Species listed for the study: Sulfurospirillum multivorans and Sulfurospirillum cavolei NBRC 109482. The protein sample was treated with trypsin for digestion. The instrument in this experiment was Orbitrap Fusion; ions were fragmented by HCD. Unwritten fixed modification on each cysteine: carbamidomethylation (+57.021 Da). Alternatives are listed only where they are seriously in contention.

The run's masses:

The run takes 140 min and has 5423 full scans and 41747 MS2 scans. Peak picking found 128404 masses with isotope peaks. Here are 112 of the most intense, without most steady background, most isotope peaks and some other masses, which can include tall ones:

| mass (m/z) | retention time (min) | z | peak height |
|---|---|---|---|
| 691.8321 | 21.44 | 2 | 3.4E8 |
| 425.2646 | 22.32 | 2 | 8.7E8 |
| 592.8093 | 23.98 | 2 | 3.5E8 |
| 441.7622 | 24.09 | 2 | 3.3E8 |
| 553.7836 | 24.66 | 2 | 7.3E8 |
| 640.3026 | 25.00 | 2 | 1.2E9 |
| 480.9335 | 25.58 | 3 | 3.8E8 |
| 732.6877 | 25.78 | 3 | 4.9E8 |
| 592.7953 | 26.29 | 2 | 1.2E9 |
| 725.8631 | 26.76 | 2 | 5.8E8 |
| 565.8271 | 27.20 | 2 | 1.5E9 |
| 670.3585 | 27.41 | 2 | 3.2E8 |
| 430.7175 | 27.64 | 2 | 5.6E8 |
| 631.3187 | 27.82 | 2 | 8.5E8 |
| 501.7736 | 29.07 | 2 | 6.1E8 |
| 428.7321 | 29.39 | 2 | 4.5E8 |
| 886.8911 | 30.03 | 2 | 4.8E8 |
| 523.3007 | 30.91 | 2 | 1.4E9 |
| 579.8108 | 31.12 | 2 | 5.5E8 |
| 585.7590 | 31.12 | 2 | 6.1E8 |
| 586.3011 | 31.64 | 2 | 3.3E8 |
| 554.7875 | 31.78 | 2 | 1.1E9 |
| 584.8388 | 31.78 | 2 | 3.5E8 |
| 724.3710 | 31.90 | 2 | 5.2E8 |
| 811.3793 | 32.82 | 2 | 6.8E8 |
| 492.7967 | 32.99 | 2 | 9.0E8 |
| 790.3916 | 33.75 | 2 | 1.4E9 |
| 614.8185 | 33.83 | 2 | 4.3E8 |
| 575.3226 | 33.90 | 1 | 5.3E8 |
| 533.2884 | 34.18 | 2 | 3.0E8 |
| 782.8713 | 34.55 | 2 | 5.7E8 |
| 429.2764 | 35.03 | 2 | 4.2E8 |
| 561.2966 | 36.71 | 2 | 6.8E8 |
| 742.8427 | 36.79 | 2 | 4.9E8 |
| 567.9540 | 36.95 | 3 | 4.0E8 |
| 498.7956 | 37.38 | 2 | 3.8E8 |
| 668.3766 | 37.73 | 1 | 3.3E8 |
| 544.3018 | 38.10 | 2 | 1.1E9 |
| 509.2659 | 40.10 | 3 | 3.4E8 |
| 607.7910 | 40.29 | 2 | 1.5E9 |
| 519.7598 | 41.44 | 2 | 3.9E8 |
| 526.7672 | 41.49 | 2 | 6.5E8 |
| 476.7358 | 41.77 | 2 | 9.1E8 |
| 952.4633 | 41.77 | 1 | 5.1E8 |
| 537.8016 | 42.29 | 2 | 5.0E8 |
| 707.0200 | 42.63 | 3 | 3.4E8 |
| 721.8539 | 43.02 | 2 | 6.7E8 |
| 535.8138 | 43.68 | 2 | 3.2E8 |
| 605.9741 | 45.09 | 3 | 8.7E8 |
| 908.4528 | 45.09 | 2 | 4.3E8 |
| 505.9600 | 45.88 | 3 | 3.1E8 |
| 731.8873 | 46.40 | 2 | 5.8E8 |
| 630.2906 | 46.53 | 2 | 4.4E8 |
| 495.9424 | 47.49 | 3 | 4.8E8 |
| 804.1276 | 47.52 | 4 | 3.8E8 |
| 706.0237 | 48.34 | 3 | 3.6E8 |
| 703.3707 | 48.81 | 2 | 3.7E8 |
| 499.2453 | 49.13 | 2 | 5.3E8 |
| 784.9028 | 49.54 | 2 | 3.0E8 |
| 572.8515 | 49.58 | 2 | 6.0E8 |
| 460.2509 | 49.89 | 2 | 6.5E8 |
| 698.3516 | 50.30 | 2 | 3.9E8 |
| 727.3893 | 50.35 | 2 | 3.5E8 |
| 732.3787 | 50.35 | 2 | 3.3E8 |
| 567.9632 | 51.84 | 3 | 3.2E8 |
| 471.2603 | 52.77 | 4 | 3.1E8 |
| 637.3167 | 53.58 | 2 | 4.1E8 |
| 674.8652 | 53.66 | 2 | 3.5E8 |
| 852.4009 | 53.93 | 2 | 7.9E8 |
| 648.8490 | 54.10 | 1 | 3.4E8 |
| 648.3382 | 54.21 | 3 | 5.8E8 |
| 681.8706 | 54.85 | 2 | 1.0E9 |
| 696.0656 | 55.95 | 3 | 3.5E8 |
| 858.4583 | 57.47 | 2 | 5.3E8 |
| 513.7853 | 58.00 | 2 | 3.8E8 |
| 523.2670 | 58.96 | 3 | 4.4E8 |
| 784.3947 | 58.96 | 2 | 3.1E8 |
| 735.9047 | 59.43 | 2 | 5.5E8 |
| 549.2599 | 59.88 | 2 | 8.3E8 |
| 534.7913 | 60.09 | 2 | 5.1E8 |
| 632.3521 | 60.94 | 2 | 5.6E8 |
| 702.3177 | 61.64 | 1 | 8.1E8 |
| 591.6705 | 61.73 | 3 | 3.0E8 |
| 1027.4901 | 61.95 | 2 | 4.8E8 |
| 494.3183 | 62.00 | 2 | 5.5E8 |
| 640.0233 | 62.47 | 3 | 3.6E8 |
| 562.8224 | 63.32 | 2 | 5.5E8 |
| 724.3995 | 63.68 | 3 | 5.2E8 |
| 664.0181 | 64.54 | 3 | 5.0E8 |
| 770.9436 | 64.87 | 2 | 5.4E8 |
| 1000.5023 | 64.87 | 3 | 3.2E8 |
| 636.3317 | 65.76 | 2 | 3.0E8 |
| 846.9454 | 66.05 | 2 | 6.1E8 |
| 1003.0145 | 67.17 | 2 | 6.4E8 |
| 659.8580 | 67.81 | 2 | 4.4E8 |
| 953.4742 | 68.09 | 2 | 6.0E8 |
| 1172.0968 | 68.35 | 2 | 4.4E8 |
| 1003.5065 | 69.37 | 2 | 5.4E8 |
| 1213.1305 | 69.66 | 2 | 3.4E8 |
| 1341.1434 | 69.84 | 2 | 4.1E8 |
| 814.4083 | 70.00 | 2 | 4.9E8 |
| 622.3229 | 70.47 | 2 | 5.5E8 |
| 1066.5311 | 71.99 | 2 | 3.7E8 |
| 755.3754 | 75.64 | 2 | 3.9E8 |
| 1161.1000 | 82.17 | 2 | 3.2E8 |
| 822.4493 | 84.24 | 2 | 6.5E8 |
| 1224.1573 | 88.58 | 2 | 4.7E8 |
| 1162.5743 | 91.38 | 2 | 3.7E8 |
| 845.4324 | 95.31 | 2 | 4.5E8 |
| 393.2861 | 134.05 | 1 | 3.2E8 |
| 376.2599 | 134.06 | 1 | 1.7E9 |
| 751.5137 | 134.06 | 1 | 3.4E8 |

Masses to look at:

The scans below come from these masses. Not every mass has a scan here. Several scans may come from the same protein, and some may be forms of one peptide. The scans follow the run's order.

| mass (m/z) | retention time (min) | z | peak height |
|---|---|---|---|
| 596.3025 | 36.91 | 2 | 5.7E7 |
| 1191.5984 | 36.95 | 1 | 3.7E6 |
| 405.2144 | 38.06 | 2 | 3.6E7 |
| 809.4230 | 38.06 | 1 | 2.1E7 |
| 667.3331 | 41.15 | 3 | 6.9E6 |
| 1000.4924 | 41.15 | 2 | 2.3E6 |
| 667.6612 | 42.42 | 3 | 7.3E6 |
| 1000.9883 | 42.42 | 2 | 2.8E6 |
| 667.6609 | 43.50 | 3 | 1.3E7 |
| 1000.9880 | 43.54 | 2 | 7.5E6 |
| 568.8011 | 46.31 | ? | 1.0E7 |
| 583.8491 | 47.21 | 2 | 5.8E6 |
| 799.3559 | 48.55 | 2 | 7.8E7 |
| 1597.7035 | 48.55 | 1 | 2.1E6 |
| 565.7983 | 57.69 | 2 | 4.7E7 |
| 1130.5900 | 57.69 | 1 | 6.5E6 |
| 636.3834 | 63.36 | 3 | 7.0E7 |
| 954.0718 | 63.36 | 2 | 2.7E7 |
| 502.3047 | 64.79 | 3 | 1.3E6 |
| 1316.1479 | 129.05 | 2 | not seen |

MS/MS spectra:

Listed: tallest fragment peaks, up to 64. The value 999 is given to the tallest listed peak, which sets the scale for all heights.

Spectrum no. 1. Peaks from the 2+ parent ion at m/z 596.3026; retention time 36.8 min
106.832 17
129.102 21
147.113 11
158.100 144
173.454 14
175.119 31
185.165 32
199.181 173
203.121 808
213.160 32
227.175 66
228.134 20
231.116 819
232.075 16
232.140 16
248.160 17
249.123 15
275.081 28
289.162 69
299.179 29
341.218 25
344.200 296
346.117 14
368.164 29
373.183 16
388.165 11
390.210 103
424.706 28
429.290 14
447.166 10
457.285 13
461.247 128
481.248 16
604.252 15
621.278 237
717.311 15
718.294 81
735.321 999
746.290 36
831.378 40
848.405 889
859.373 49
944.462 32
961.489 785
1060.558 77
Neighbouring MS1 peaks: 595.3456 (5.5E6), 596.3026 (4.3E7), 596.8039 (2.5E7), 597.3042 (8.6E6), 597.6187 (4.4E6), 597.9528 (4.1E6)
Assigned peaks: 175.119 y1; 185.165 VI-CO internal; 199.181 II-CO internal; 203.121 a2; 213.160 VI internal; 227.175 II internal; 228.134 IN internal; 231.116 b2; 232.075 CA internal; 232.140 y2; 275.081 NC internal; 289.162 y3; 341.218 IIN internal; 344.200 b3; 346.117 NCA internal; 368.164 y7++; 373.183 y4-NH3; 388.165 INC internal; 390.210 y4; 424.706 y8++; 429.290 a4; 447.166 NCAT internal; 457.285 b4; 461.247 y5; 481.248 y9++; 604.252 y6-NH3; 621.278 y6; 717.311 y7-H2O; 718.294 y7-NH3; 735.321 y7; 831.378 y8-NH3; 848.405 y8; 944.462 y9-NH3; 961.489 y9; 1060.558 y10
First choice: MVIINCATGGR
Certainty: 99%
Protein: Sulfurtransferase (SMUL_3279, A0AA86E0Y7)

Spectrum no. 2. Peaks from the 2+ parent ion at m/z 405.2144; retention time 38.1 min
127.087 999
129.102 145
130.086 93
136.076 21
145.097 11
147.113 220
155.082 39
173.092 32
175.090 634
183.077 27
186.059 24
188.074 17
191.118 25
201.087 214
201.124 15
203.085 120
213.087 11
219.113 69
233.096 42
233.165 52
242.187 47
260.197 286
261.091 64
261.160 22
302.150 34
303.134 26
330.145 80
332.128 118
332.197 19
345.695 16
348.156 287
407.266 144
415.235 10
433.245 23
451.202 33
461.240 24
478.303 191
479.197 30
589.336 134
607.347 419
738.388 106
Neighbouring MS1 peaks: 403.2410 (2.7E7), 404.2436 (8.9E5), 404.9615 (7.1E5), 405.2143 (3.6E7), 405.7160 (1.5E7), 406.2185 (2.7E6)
Assigned peaks: 129.102 y1-H2O; 130.086 y1-NH3; 147.113 y1; 173.092 EA-CO internal; 175.090 a2; 183.077 EA-H2O internal; 191.118 AF-CO internal; 201.087 EA internal; 203.085 b2; 219.113 AF internal; 233.096 ME-CO internal; 233.165 FL-CO internal; 242.187 y2-H2O; 260.197 y2; 261.091 ME internal; 261.160 FL internal; 330.145 EAF-H2O internal; 332.128 b3; 332.197 AFL internal; 348.156 EAF internal; 407.266 y3; 461.240 EAFL internal; 478.303 y4; 479.197 MEAF internal; 589.336 y5-H2O; 607.347 y5; 738.388 y6
First choice: AMEAFLK
Certainty: 99%
Protein: Sulfurtransferase (SMUL_3279, A0AA86E0Y7)

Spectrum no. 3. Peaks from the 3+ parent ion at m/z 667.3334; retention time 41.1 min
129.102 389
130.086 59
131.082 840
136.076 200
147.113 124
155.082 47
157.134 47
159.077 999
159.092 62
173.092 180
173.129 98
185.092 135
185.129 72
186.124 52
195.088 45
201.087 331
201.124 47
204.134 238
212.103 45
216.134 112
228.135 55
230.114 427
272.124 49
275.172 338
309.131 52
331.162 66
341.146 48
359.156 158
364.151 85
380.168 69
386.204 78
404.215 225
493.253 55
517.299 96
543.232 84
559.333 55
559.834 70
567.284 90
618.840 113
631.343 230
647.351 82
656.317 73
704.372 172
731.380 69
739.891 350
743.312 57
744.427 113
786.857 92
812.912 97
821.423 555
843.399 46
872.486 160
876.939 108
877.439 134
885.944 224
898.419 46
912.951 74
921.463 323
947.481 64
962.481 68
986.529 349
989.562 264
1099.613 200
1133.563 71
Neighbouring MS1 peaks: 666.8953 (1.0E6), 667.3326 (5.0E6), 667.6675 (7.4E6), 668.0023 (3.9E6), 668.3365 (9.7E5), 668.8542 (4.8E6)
Assigned peaks: 129.102 y1-H2O; 130.086 y1-NH3; 131.082 a2; 136.076 imm. Y; 147.113 y1; 157.134 AI-CO internal; 159.077 b2; 173.092 AE-CO internal; 185.129 AI internal; 186.124 y2-H2O; 195.088 GH internal; 201.087 AE internal; 204.134 y2; 212.103 b3-H2O; 228.135 IN internal; 230.114 b3; 272.124 AAE internal; 275.172 y3; 309.131 NGH internal; 331.162 a4; 341.146 b4-H2O; 359.156 b4; 364.151 AEY internal; 380.168 ANGH internal; 386.204 y4-H2O; 404.215 y4; 517.299 y5; 618.840 y12++; 631.343 y6; 647.351 y13++; 704.372 y14++; 731.380 y15-NH3++; 739.891 y15++; 744.427 y7; 812.912 y16-NH3++; 821.423 y16++; 872.486 y9; 876.939 y17-H2O++; 877.439 y17-NH3++; 885.944 y17++; 912.951 y18-NH3++; 921.463 y18++; 986.529 y10; 1099.613 y11
First choice: SAAEYANGHINGAINIEAGK
Certainty: 99%
Protein: Sulfurtransferase (SMUL_3279, A0AA86E0Y7)

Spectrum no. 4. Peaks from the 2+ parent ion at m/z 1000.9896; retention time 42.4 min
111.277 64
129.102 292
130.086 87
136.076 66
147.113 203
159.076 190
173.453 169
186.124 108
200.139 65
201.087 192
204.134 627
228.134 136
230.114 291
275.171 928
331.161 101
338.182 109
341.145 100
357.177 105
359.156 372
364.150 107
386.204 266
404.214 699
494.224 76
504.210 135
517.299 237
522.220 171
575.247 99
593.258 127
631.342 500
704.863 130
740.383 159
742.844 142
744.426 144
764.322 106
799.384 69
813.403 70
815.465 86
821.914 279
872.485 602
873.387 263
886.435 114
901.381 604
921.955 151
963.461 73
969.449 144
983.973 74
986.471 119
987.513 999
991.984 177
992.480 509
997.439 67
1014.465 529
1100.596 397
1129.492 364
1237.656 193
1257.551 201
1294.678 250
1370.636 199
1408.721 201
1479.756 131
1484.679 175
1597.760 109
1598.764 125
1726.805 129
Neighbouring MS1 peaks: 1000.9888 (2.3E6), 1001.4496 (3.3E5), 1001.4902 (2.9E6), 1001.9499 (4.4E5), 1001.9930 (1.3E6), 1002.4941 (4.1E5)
Relative to scan 3, this peptide measures about 0.99 Da heavier. Recurring here: that scan's y1, y2, y3, y4, y5, y6, y7 and y9. Shifted by that mass, divided by the ion's charge: that scan's y10 to 987.513, y11 to 1100.596, y14++ to 704.863, y15++ to 740.383, y16++ to 821.914.
Assigned peaks: 129.102 y1-H2O; 130.086 y1-NH3; 136.076 imm. Y; 147.113 y1; 159.076 b2; 186.124 y2-H2O; 200.139 IN-CO internal; 201.087 AE internal; 204.134 y2; 228.134 IN internal; 230.114 b3; 275.171 y3; 331.161 a4; 341.145 b4-H2O; 357.177 NIE internal; 359.156 b4; 364.150 AEY internal; 386.204 y4-H2O; 404.214 y4; 494.224 a5; 504.210 b5-H2O; 517.299 y5; 522.220 b5; 575.247 b6-H2O; 593.258 b6; 631.342 y6; 704.863 y14++; 740.383 y15++; 742.844 b15++; 744.426 y7; 764.322 b8; 799.384 b16++; 813.403 y16-NH3++; 815.465 y8; 821.914 y16++; 872.485 y9; 873.387 a9; 886.435 y17++; 901.381 b9; 921.955 y18++; 986.471 a10; 987.513 y10; 991.984 parent-H2O++; 992.480 parent-NH3++; 997.439 b10-NH3; 1014.465 b10; 1100.596 y11; 1129.492 b11; 1237.656 y12; 1257.551 b13; 1294.678 y13; 1370.636 b14; 1408.721 y14; 1479.756 y15; 1484.679 b15; 1597.760 b16; 1598.764 b16 isotope; 1726.805 b17
First choice: SAAEYANGHIN(deam)GAINIEAGK
Certainty: 99%
Protein: Sulfurtransferase (SMUL_3279, A0AA86E0Y7)

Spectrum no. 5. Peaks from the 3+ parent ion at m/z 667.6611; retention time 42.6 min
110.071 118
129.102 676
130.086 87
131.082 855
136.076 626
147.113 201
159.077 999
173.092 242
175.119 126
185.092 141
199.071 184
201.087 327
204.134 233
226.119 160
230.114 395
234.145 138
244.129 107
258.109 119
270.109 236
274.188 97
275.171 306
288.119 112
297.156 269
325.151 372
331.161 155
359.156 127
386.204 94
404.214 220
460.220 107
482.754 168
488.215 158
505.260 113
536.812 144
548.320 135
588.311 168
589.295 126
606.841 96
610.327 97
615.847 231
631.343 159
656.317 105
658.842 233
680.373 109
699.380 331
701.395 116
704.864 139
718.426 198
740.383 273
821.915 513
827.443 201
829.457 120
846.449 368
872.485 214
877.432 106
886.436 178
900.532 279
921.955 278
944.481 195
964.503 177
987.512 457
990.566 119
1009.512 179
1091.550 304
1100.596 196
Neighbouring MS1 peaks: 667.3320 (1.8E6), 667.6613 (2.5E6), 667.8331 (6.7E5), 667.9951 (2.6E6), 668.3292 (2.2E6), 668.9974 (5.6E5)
Same neutral mass as scan 4, in a different charge state and at about the same time. The peaks in common include that scan's y9, y10, y11, y14++, y15++, y16++, y17++ and y18++.
Assigned peaks: 110.071 imm. H; 129.102 y1-H2O; 130.086 y1-NH3; 131.082 a2; 136.076 imm. Y; 147.113 y1; 159.077 b2; 173.092 AE-CO internal; 201.087 AE internal; 204.134 y2; 230.114 b3; 258.109 EAG internal; 275.171 y3; 331.161 a4; 359.156 b4; 386.204 y4-H2O; 404.214 y4; 610.327 y12-H2O++; 631.343 y6; 704.864 y14++; 740.383 y15++; 821.915 y16++; 872.485 y9; 877.432 y17-H2O++; 886.436 y17++; 921.955 y18++; 987.512 y10; 1100.596 y11
First choice: SAAEYANGHIN(deam)GAINIEAGK
Certainty: 99%
Protein: Sulfurtransferase (SMUL_3279, A0AA86E0Y7)

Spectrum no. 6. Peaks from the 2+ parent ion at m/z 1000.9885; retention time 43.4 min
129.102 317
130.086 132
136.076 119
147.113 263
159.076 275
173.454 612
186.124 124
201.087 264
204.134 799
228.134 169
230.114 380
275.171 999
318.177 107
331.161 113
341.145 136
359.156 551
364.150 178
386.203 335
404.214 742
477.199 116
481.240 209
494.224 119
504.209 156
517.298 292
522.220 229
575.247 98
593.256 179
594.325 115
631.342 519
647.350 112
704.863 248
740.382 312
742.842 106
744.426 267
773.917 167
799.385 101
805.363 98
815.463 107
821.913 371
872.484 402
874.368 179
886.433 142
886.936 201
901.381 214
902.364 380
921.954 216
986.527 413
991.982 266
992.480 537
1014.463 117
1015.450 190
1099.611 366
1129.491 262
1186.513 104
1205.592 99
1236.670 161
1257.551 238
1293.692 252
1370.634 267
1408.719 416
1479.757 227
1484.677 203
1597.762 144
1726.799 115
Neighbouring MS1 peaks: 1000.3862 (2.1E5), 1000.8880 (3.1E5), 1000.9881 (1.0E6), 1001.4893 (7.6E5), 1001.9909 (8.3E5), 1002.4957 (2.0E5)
The same neutral mass as scan 5, at another charge. A modification may sit on another residue here, which would move the fragments between the two sites. Shared peaks include scan 5's y4, y6, y9, y14++, y15++, y16++, y17++ and y18++.
Assigned peaks: 129.102 y1-H2O; 130.086 y1-NH3; 136.076 imm. Y; 147.113 y1; 159.076 b2; 186.124 y2-H2O; 201.087 AE internal; 204.134 y2; 228.134 IN internal; 230.114 b3; 275.171 y3; 331.161 a4; 341.145 b4-H2O; 359.156 b4; 364.150 AEY internal; 386.203 y4-H2O; 404.214 y4; 494.224 a5; 504.209 b5-H2O; 517.298 y5; 522.220 b5; 575.247 b6-H2O; 593.256 b6; 631.342 y6; 647.350 y13++; 704.863 y14++; 740.382 y15++; 742.842 b15++; 744.426 y7; 799.385 b16++; 815.463 y8; 821.913 y16++; 872.484 y9; 874.368 a9; 886.433 y17++; 886.936 y17++ isotope; 902.364 b9; 921.954 y18++; 986.527 y10; 991.982 parent-H2O++; 992.480 parent-NH3++; 1015.450 b10; 1099.611 y11; 1129.491 b11; 1186.513 b12; 1236.670 y12; 1257.551 b13; 1293.692 y13; 1370.634 b14; 1408.719 y14; 1479.757 y15; 1484.677 b15; 1597.762 b16; 1726.799 b17
First choice: SAAEYAN(deam)GHINGAINIEAGK
Certainty: 99%
Protein: Sulfurtransferase (SMUL_3279, A0AA86E0Y7)

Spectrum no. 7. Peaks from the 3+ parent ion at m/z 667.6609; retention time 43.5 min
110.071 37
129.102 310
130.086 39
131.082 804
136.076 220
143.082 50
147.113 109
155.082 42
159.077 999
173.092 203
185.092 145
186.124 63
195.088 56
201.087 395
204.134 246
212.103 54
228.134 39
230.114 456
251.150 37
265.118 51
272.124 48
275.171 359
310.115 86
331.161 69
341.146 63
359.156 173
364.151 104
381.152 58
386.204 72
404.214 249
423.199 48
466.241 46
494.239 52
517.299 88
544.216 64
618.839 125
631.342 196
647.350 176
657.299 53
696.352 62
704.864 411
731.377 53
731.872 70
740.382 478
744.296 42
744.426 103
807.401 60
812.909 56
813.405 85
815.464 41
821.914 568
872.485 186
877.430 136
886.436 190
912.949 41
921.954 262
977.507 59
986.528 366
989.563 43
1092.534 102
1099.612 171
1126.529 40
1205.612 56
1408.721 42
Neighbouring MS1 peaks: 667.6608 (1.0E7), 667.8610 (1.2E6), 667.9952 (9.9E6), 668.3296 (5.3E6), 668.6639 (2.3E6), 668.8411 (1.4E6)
Same precursor as scan 5. A modification may sit on another residue here, which would move the fragments between the two sites. Shared peaks include scan 5's y4, y6, y9, y14++, y15++, y16++, y17++ and y18++.
Assigned peaks: 110.071 imm. H; 129.102 y1-H2O; 130.086 y1-NH3; 131.082 a2; 136.076 imm. Y; 143.082 AA internal; 147.113 y1; 159.077 b2; 173.092 AE-CO internal; 186.124 y2-H2O; 195.088 GH internal; 201.087 AE internal; 204.134 y2; 212.103 b3-H2O; 228.134 IN internal; 230.114 b3; 251.150 HI internal; 272.124 AAE internal; 275.171 y3; 310.115 N(deam)GH internal; 331.161 a4; 341.146 b4-H2O; 359.156 b4; 364.151 AEY internal; 381.152 AN(deam)GH internal; 386.204 y4-H2O; 404.214 y4; 423.199 N(deam)GHI internal; 517.299 y5; 618.839 y12++; 631.342 y6; 647.350 y13++; 696.352 y14-NH3++; 704.864 y14++; 731.377 y15-H2O++; 731.872 y15-NH3++; 740.382 y15++; 744.426 y7; 812.909 y16-H2O++; 813.405 y16-NH3++; 815.464 y8; 821.914 y16++; 872.485 y9; 877.430 y17-H2O++; 886.436 y17++; 912.949 y18-H2O++; 921.954 y18++; 986.528 y10; 1099.612 y11; 1408.721 y14
First choice: SAAEYAN(deam)GHINGAINIEAGK
Certainty: 99%
Protein: Sulfurtransferase (SMUL_3279, A0AA86E0Y7)

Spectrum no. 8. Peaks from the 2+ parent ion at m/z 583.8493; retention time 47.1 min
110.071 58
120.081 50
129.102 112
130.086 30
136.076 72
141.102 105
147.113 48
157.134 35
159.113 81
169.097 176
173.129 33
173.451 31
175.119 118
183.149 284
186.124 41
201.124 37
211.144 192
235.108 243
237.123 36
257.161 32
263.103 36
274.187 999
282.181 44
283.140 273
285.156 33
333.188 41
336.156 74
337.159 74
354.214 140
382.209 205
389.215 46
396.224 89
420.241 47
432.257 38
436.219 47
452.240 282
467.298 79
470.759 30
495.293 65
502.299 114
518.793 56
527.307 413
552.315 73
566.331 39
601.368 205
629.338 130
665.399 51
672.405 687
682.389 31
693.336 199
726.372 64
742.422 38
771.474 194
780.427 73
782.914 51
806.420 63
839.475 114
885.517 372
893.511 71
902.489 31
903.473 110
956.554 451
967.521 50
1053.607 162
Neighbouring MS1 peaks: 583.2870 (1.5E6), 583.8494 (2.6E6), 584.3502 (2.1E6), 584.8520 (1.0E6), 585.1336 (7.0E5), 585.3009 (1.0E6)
Assigned peaks: 141.102 PA-CO internal; 169.097 PA internal; 175.119 y1; 183.149 a2; 211.144 b2; 257.161 y2-NH3; 274.187 y2; 282.181 b3; 283.140 PAN internal; 285.156 ANV internal; 382.209 PANV internal; 389.215 y3; 396.224 b4; 467.298 a5; 495.293 b5; 502.299 y4; 518.793 y10-NH3++; 527.307 y10++; 552.315 PANVAV internal; 566.331 b6; 601.368 y5; 665.399 b7; 672.405 y6; 771.474 y7; 885.517 y8; 893.511 b9; 956.554 y9; 1053.607 y10
First choice: IPANVAVIDVR
Certainty: 99%
Protein: Sulfurtransferase (SMUL_3279, A0AA86E0Y7)

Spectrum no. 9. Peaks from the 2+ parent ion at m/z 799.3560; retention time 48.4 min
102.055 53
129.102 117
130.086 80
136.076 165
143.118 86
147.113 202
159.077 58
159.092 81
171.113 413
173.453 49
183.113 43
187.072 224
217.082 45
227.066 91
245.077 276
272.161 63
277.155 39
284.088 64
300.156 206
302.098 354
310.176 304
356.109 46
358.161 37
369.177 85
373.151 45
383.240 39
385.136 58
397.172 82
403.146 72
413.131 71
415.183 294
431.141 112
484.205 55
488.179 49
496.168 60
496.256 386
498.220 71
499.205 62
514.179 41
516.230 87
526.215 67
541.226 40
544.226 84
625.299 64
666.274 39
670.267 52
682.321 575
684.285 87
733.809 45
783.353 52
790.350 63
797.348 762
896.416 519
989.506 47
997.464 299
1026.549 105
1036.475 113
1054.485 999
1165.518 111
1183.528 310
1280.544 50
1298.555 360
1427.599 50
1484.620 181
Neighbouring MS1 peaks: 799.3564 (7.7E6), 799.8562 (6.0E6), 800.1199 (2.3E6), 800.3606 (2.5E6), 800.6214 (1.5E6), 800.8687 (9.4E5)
Assigned peaks: 102.055 imm. E; 129.102 y1-H2O; 130.086 y1-NH3; 136.076 imm. Y; 143.118 a2; 147.113 y1; 159.077 GT internal; 159.092 imm. W; 171.113 b2; 187.072 GE internal; 217.082 ED-CO internal; 227.066 ED-H2O internal; 245.077 ED internal; 272.161 a3; 284.088 GED-H2O internal; 300.156 b3; 302.098 GED internal; 310.176 y2; 373.151 GEW internal; 397.172 b4-H2O; 403.146 DEGT internal; 415.183 b4; 431.141 GEDE internal; 488.179 DGEW internal; 496.256 y3; 516.230 a5; 526.215 b5-H2O; 544.226 b5; 625.299 y4; 682.321 y5; 684.285 b7-H2O; 733.809 y13-H2O++; 783.353 b8-H2O; 790.350 parent-H2O++; 797.348 y6; 896.416 y7; 997.464 y8; 1036.475 y9-H2O; 1054.485 y9; 1165.518 y10-H2O; 1183.528 y10; 1280.544 y11-H2O; 1298.555 y11; 1427.599 y12; 1484.620 y13
First choice: LGEDEGTVDGEWYK
Certainty: 99%
Protein: Sulfurtransferase (SMUL_3279, A0AA86E0Y7)

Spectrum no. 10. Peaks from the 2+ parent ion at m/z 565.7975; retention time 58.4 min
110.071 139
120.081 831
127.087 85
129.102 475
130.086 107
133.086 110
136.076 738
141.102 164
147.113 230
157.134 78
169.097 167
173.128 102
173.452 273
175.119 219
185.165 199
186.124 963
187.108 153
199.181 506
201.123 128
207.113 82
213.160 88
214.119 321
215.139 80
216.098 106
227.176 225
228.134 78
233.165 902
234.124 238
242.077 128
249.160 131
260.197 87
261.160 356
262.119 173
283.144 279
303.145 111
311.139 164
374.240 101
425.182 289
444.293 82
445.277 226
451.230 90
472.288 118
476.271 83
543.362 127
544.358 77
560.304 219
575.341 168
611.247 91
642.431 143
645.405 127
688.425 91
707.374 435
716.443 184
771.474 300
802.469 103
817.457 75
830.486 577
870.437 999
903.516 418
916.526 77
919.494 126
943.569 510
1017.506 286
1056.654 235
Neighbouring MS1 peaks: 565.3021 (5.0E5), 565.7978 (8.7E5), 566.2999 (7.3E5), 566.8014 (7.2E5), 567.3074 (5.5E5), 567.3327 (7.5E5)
Assigned peaks: 120.081 imm. F; 129.102 y1-H2O; 130.086 y1-NH3; 136.076 imm. Y; 147.113 y1; 233.165 a2; 260.197 y2; 261.160 b2; 374.240 y3; 445.277 y4; 560.304 y5; 707.374 y6; 870.437 y7; 1017.506 y8
First choice: IFYFDANIK
Certainty: 99%
Protein: Sulfurtransferase (SMUL_3279, A0AA86E0Y7)
Another precursor seems to contribute: LLTNIVDLTK (2+, m/z 565.35): 227.176 b2; 476.271 y4; 575.341 y5; 688.425 y6; 802.469 y7; 903.516 y8

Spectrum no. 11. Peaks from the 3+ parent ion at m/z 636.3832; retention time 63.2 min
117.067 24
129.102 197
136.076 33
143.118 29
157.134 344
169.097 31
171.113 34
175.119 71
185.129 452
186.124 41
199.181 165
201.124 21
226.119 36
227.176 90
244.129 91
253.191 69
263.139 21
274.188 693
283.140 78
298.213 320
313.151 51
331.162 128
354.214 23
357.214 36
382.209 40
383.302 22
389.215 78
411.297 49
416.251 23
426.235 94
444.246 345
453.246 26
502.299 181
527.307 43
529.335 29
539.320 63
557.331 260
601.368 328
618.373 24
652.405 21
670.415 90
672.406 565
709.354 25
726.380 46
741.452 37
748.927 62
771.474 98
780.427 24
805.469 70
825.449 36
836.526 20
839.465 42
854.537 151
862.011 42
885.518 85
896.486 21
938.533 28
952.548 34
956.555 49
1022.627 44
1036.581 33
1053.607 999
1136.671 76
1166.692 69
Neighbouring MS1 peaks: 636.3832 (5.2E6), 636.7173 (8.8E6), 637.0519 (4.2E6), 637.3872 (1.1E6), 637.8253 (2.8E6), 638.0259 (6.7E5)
Against scan 8, this peptide measures about 740.44 Da heavier. Shared peaks include scan 8's y4, y5, y6, y7, y8, y9, y10 and y10++. Moved by the same mass: scan 8's b3 to 1022.627 (b10 here), b4 to 1136.671 (b11 here).
Assigned peaks: 143.118 VA-CO internal; 157.134 a2; 169.097 PA internal; 171.113 VA internal; 175.119 y1; 185.129 b2; 199.181 LI-CO internal; 201.124 IS internal; 227.176 LI internal; 244.129 DK internal; 274.188 y2; 283.140 PAN internal; 298.213 b3; 313.151 SDK-H2O internal; 331.162 SDK internal; 357.214 DKI internal; 382.209 PANV internal; 383.302 a4; 389.215 y3; 411.297 b4; 444.246 ISDK internal; 453.246 PANVA internal; 502.299 y4; 527.307 y10++; 601.368 y5; 618.373 b12++; 672.406 y6; 741.452 b7; 748.927 y14++; 771.474 y7; 805.469 y15++; 836.526 b8-H2O; 854.537 b8; 862.011 y16++; 885.518 y8; 956.555 y9; 1022.627 b10; 1036.581 y10-NH3; 1053.607 y10; 1136.671 b11; 1166.692 y11
First choice: ALIISDKIPANVAVIDVR
Certainty: 99%
Protein: Sulfurtransferase (SMUL_3279, A0AA86E0Y7)

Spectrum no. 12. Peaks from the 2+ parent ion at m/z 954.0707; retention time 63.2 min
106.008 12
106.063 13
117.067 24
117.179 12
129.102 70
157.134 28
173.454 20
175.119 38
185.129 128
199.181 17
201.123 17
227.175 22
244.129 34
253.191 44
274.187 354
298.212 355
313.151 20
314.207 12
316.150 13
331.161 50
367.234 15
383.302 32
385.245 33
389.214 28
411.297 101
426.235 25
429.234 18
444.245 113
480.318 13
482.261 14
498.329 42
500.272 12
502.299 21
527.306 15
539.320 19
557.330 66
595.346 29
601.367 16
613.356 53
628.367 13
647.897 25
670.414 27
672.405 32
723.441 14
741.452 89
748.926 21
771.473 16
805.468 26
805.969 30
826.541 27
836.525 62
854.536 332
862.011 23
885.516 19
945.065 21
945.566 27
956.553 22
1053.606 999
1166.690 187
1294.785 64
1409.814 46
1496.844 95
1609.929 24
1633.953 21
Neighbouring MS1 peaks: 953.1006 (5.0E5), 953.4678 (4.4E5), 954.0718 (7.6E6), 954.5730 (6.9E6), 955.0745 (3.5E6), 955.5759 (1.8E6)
Same neutral mass as scan 11, at another charge and at about the same time. Shared peaks include that scan's y8, y9, y10, y10++, y11, y14++, y15++ and y16++.
Assigned peaks: 157.134 a2; 175.119 y1; 185.129 b2; 199.181 LI-CO internal; 201.123 IS internal; 227.175 LI internal; 244.129 DK internal; 274.187 y2; 298.212 b3; 313.151 SDK-H2O internal; 314.207 IIS internal; 316.150 ISD internal; 331.161 SDK internal; 383.302 a4; 389.214 y3; 411.297 b4; 429.234 IISD internal; 444.245 ISDK internal; 480.318 b5-H2O; 498.329 b5; 502.299 y4; 527.306 y10++; 595.346 b6-H2O; 601.367 y5; 613.356 b6; 647.897 y12++; 672.405 y6; 723.441 b7-H2O; 741.452 b7; 748.926 y14++; 771.473 y7; 805.468 y15++; 805.969 y15++ isotope; 826.541 a8; 836.525 b8-H2O; 854.536 b8; 862.011 y16++; 885.516 y8; 945.065 parent-H2O++; 945.566 parent-NH3++; 956.553 y9; 1053.606 y10; 1166.690 y11; 1294.785 y12; 1409.814 y13; 1496.844 y14; 1609.929 y15; 1633.953 b16
First choice: ALIISDKIPANVAVIDVR
Certainty: 99%
Protein: Sulfurtransferase (SMUL_3279, A0AA86E0Y7)

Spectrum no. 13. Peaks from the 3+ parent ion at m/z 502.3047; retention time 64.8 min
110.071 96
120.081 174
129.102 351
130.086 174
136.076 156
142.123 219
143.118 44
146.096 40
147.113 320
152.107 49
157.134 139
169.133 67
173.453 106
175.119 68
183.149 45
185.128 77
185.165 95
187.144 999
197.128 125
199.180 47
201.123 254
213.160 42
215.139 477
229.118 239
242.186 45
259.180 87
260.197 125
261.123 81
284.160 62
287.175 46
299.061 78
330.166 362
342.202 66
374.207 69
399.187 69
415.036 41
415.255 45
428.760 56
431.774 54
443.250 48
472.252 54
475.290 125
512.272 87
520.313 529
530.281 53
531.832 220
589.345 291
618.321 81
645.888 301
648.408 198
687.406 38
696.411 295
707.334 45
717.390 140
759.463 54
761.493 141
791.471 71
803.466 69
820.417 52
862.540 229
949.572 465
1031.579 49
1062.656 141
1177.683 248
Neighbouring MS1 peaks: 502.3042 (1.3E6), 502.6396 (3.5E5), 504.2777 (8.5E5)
Assigned peaks: 129.102 y1-H2O; 130.086 y1-NH3; 136.076 imm. Y; 147.113 y1; 187.144 a2; 197.128 b2-H2O; 201.123 LS internal; 215.139 b2; 229.118 LD internal; 242.186 y2-H2O; 260.197 y2; 261.123 PY internal; 330.166 TLD internal; 342.202 LDL internal; 374.207 PYI internal; 415.255 a4; 431.774 y7++; 443.250 b4; 475.290 y8++; 520.313 y4; 531.832 y9++; 589.345 y10++; 645.888 y11++; 648.408 y5; 687.406 y12-H2O++; 696.411 y12++; 761.493 y6; 862.540 y7; 949.572 y8; 1062.656 y9; 1177.683 y10
First choice: ITLDLSTLKPYIK
Certainty: 99%
Protein: Periplasmic peptidase (SMUL_2372, A0AA86AQ54)

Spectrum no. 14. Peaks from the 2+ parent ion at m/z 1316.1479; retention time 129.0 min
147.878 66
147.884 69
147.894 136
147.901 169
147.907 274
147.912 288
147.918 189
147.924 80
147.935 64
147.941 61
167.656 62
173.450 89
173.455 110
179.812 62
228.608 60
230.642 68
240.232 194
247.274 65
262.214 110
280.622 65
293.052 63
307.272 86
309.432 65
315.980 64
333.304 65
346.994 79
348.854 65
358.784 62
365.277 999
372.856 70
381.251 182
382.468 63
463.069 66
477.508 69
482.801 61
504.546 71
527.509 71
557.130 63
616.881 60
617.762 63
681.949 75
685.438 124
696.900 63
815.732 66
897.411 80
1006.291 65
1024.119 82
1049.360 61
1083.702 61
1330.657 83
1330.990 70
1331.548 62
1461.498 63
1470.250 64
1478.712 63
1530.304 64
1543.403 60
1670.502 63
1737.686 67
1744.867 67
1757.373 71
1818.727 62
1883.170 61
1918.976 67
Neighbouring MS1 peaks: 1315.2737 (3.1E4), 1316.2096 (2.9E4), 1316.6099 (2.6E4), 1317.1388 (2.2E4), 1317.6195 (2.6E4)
Assigned peaks: none
First choice: no reliable match

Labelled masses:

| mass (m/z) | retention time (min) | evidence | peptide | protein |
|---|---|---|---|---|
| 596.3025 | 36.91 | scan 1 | MVIINCATGGR | Sulfurtransferase (A0AA86E0Y7) |
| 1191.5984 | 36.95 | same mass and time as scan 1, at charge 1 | MVIINCATGGR | Sulfurtransferase (A0AA86E0Y7) |
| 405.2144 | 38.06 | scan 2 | AMEAFLK | Sulfurtransferase (A0AA86E0Y7) |
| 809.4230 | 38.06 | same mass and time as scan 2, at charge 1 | AMEAFLK | Sulfurtransferase (A0AA86E0Y7) |
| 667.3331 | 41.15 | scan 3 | SAAEYANGHINGAINIEAGK | Sulfurtransferase (A0AA86E0Y7) |
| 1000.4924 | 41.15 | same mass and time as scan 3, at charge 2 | SAAEYANGHINGAINIEAGK | Sulfurtransferase (A0AA86E0Y7) |
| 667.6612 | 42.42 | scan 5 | SAAEYANGHIN(deam)GAINIEAGK | Sulfurtransferase (A0AA86E0Y7) |
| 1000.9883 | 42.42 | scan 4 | SAAEYANGHIN(deam)GAINIEAGK | Sulfurtransferase (A0AA86E0Y7) |
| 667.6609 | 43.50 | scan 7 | SAAEYAN(deam)GHINGAINIEAGK | Sulfurtransferase (A0AA86E0Y7) |
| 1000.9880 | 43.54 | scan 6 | SAAEYAN(deam)GHINGAINIEAGK | Sulfurtransferase (A0AA86E0Y7) |
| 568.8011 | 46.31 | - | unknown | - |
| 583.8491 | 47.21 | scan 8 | IPANVAVIDVR | Sulfurtransferase (A0AA86E0Y7) |
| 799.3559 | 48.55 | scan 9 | LGEDEGTVDGEWYK | Sulfurtransferase (A0AA86E0Y7) |
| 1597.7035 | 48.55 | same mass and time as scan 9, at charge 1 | LGEDEGTVDGEWYK | Sulfurtransferase (A0AA86E0Y7) |
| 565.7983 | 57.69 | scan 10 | IFYFDANIK | Sulfurtransferase (A0AA86E0Y7) |
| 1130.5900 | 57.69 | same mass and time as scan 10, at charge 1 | IFYFDANIK | Sulfurtransferase (A0AA86E0Y7) |
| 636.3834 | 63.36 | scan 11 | ALIISDKIPANVAVIDVR | Sulfurtransferase (A0AA86E0Y7) |
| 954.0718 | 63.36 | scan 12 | ALIISDKIPANVAVIDVR | Sulfurtransferase (A0AA86E0Y7) |
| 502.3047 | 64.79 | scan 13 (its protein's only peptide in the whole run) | ITLDLSTLKPYIK | Periplasmic peptidase (A0AA86AQ54) (rests on one peptide) |
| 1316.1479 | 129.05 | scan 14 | unknown | - |

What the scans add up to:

- Scans 1, 2, 3, 4, 5, 6, 7, 8, 9, 10, 11 and 12: 7 peptides of Sulfurtransferase (SMUL_3279, A0AA86E0Y7). These scans cover residues 286-337, 352-369 and 380-388 of its 404 residues.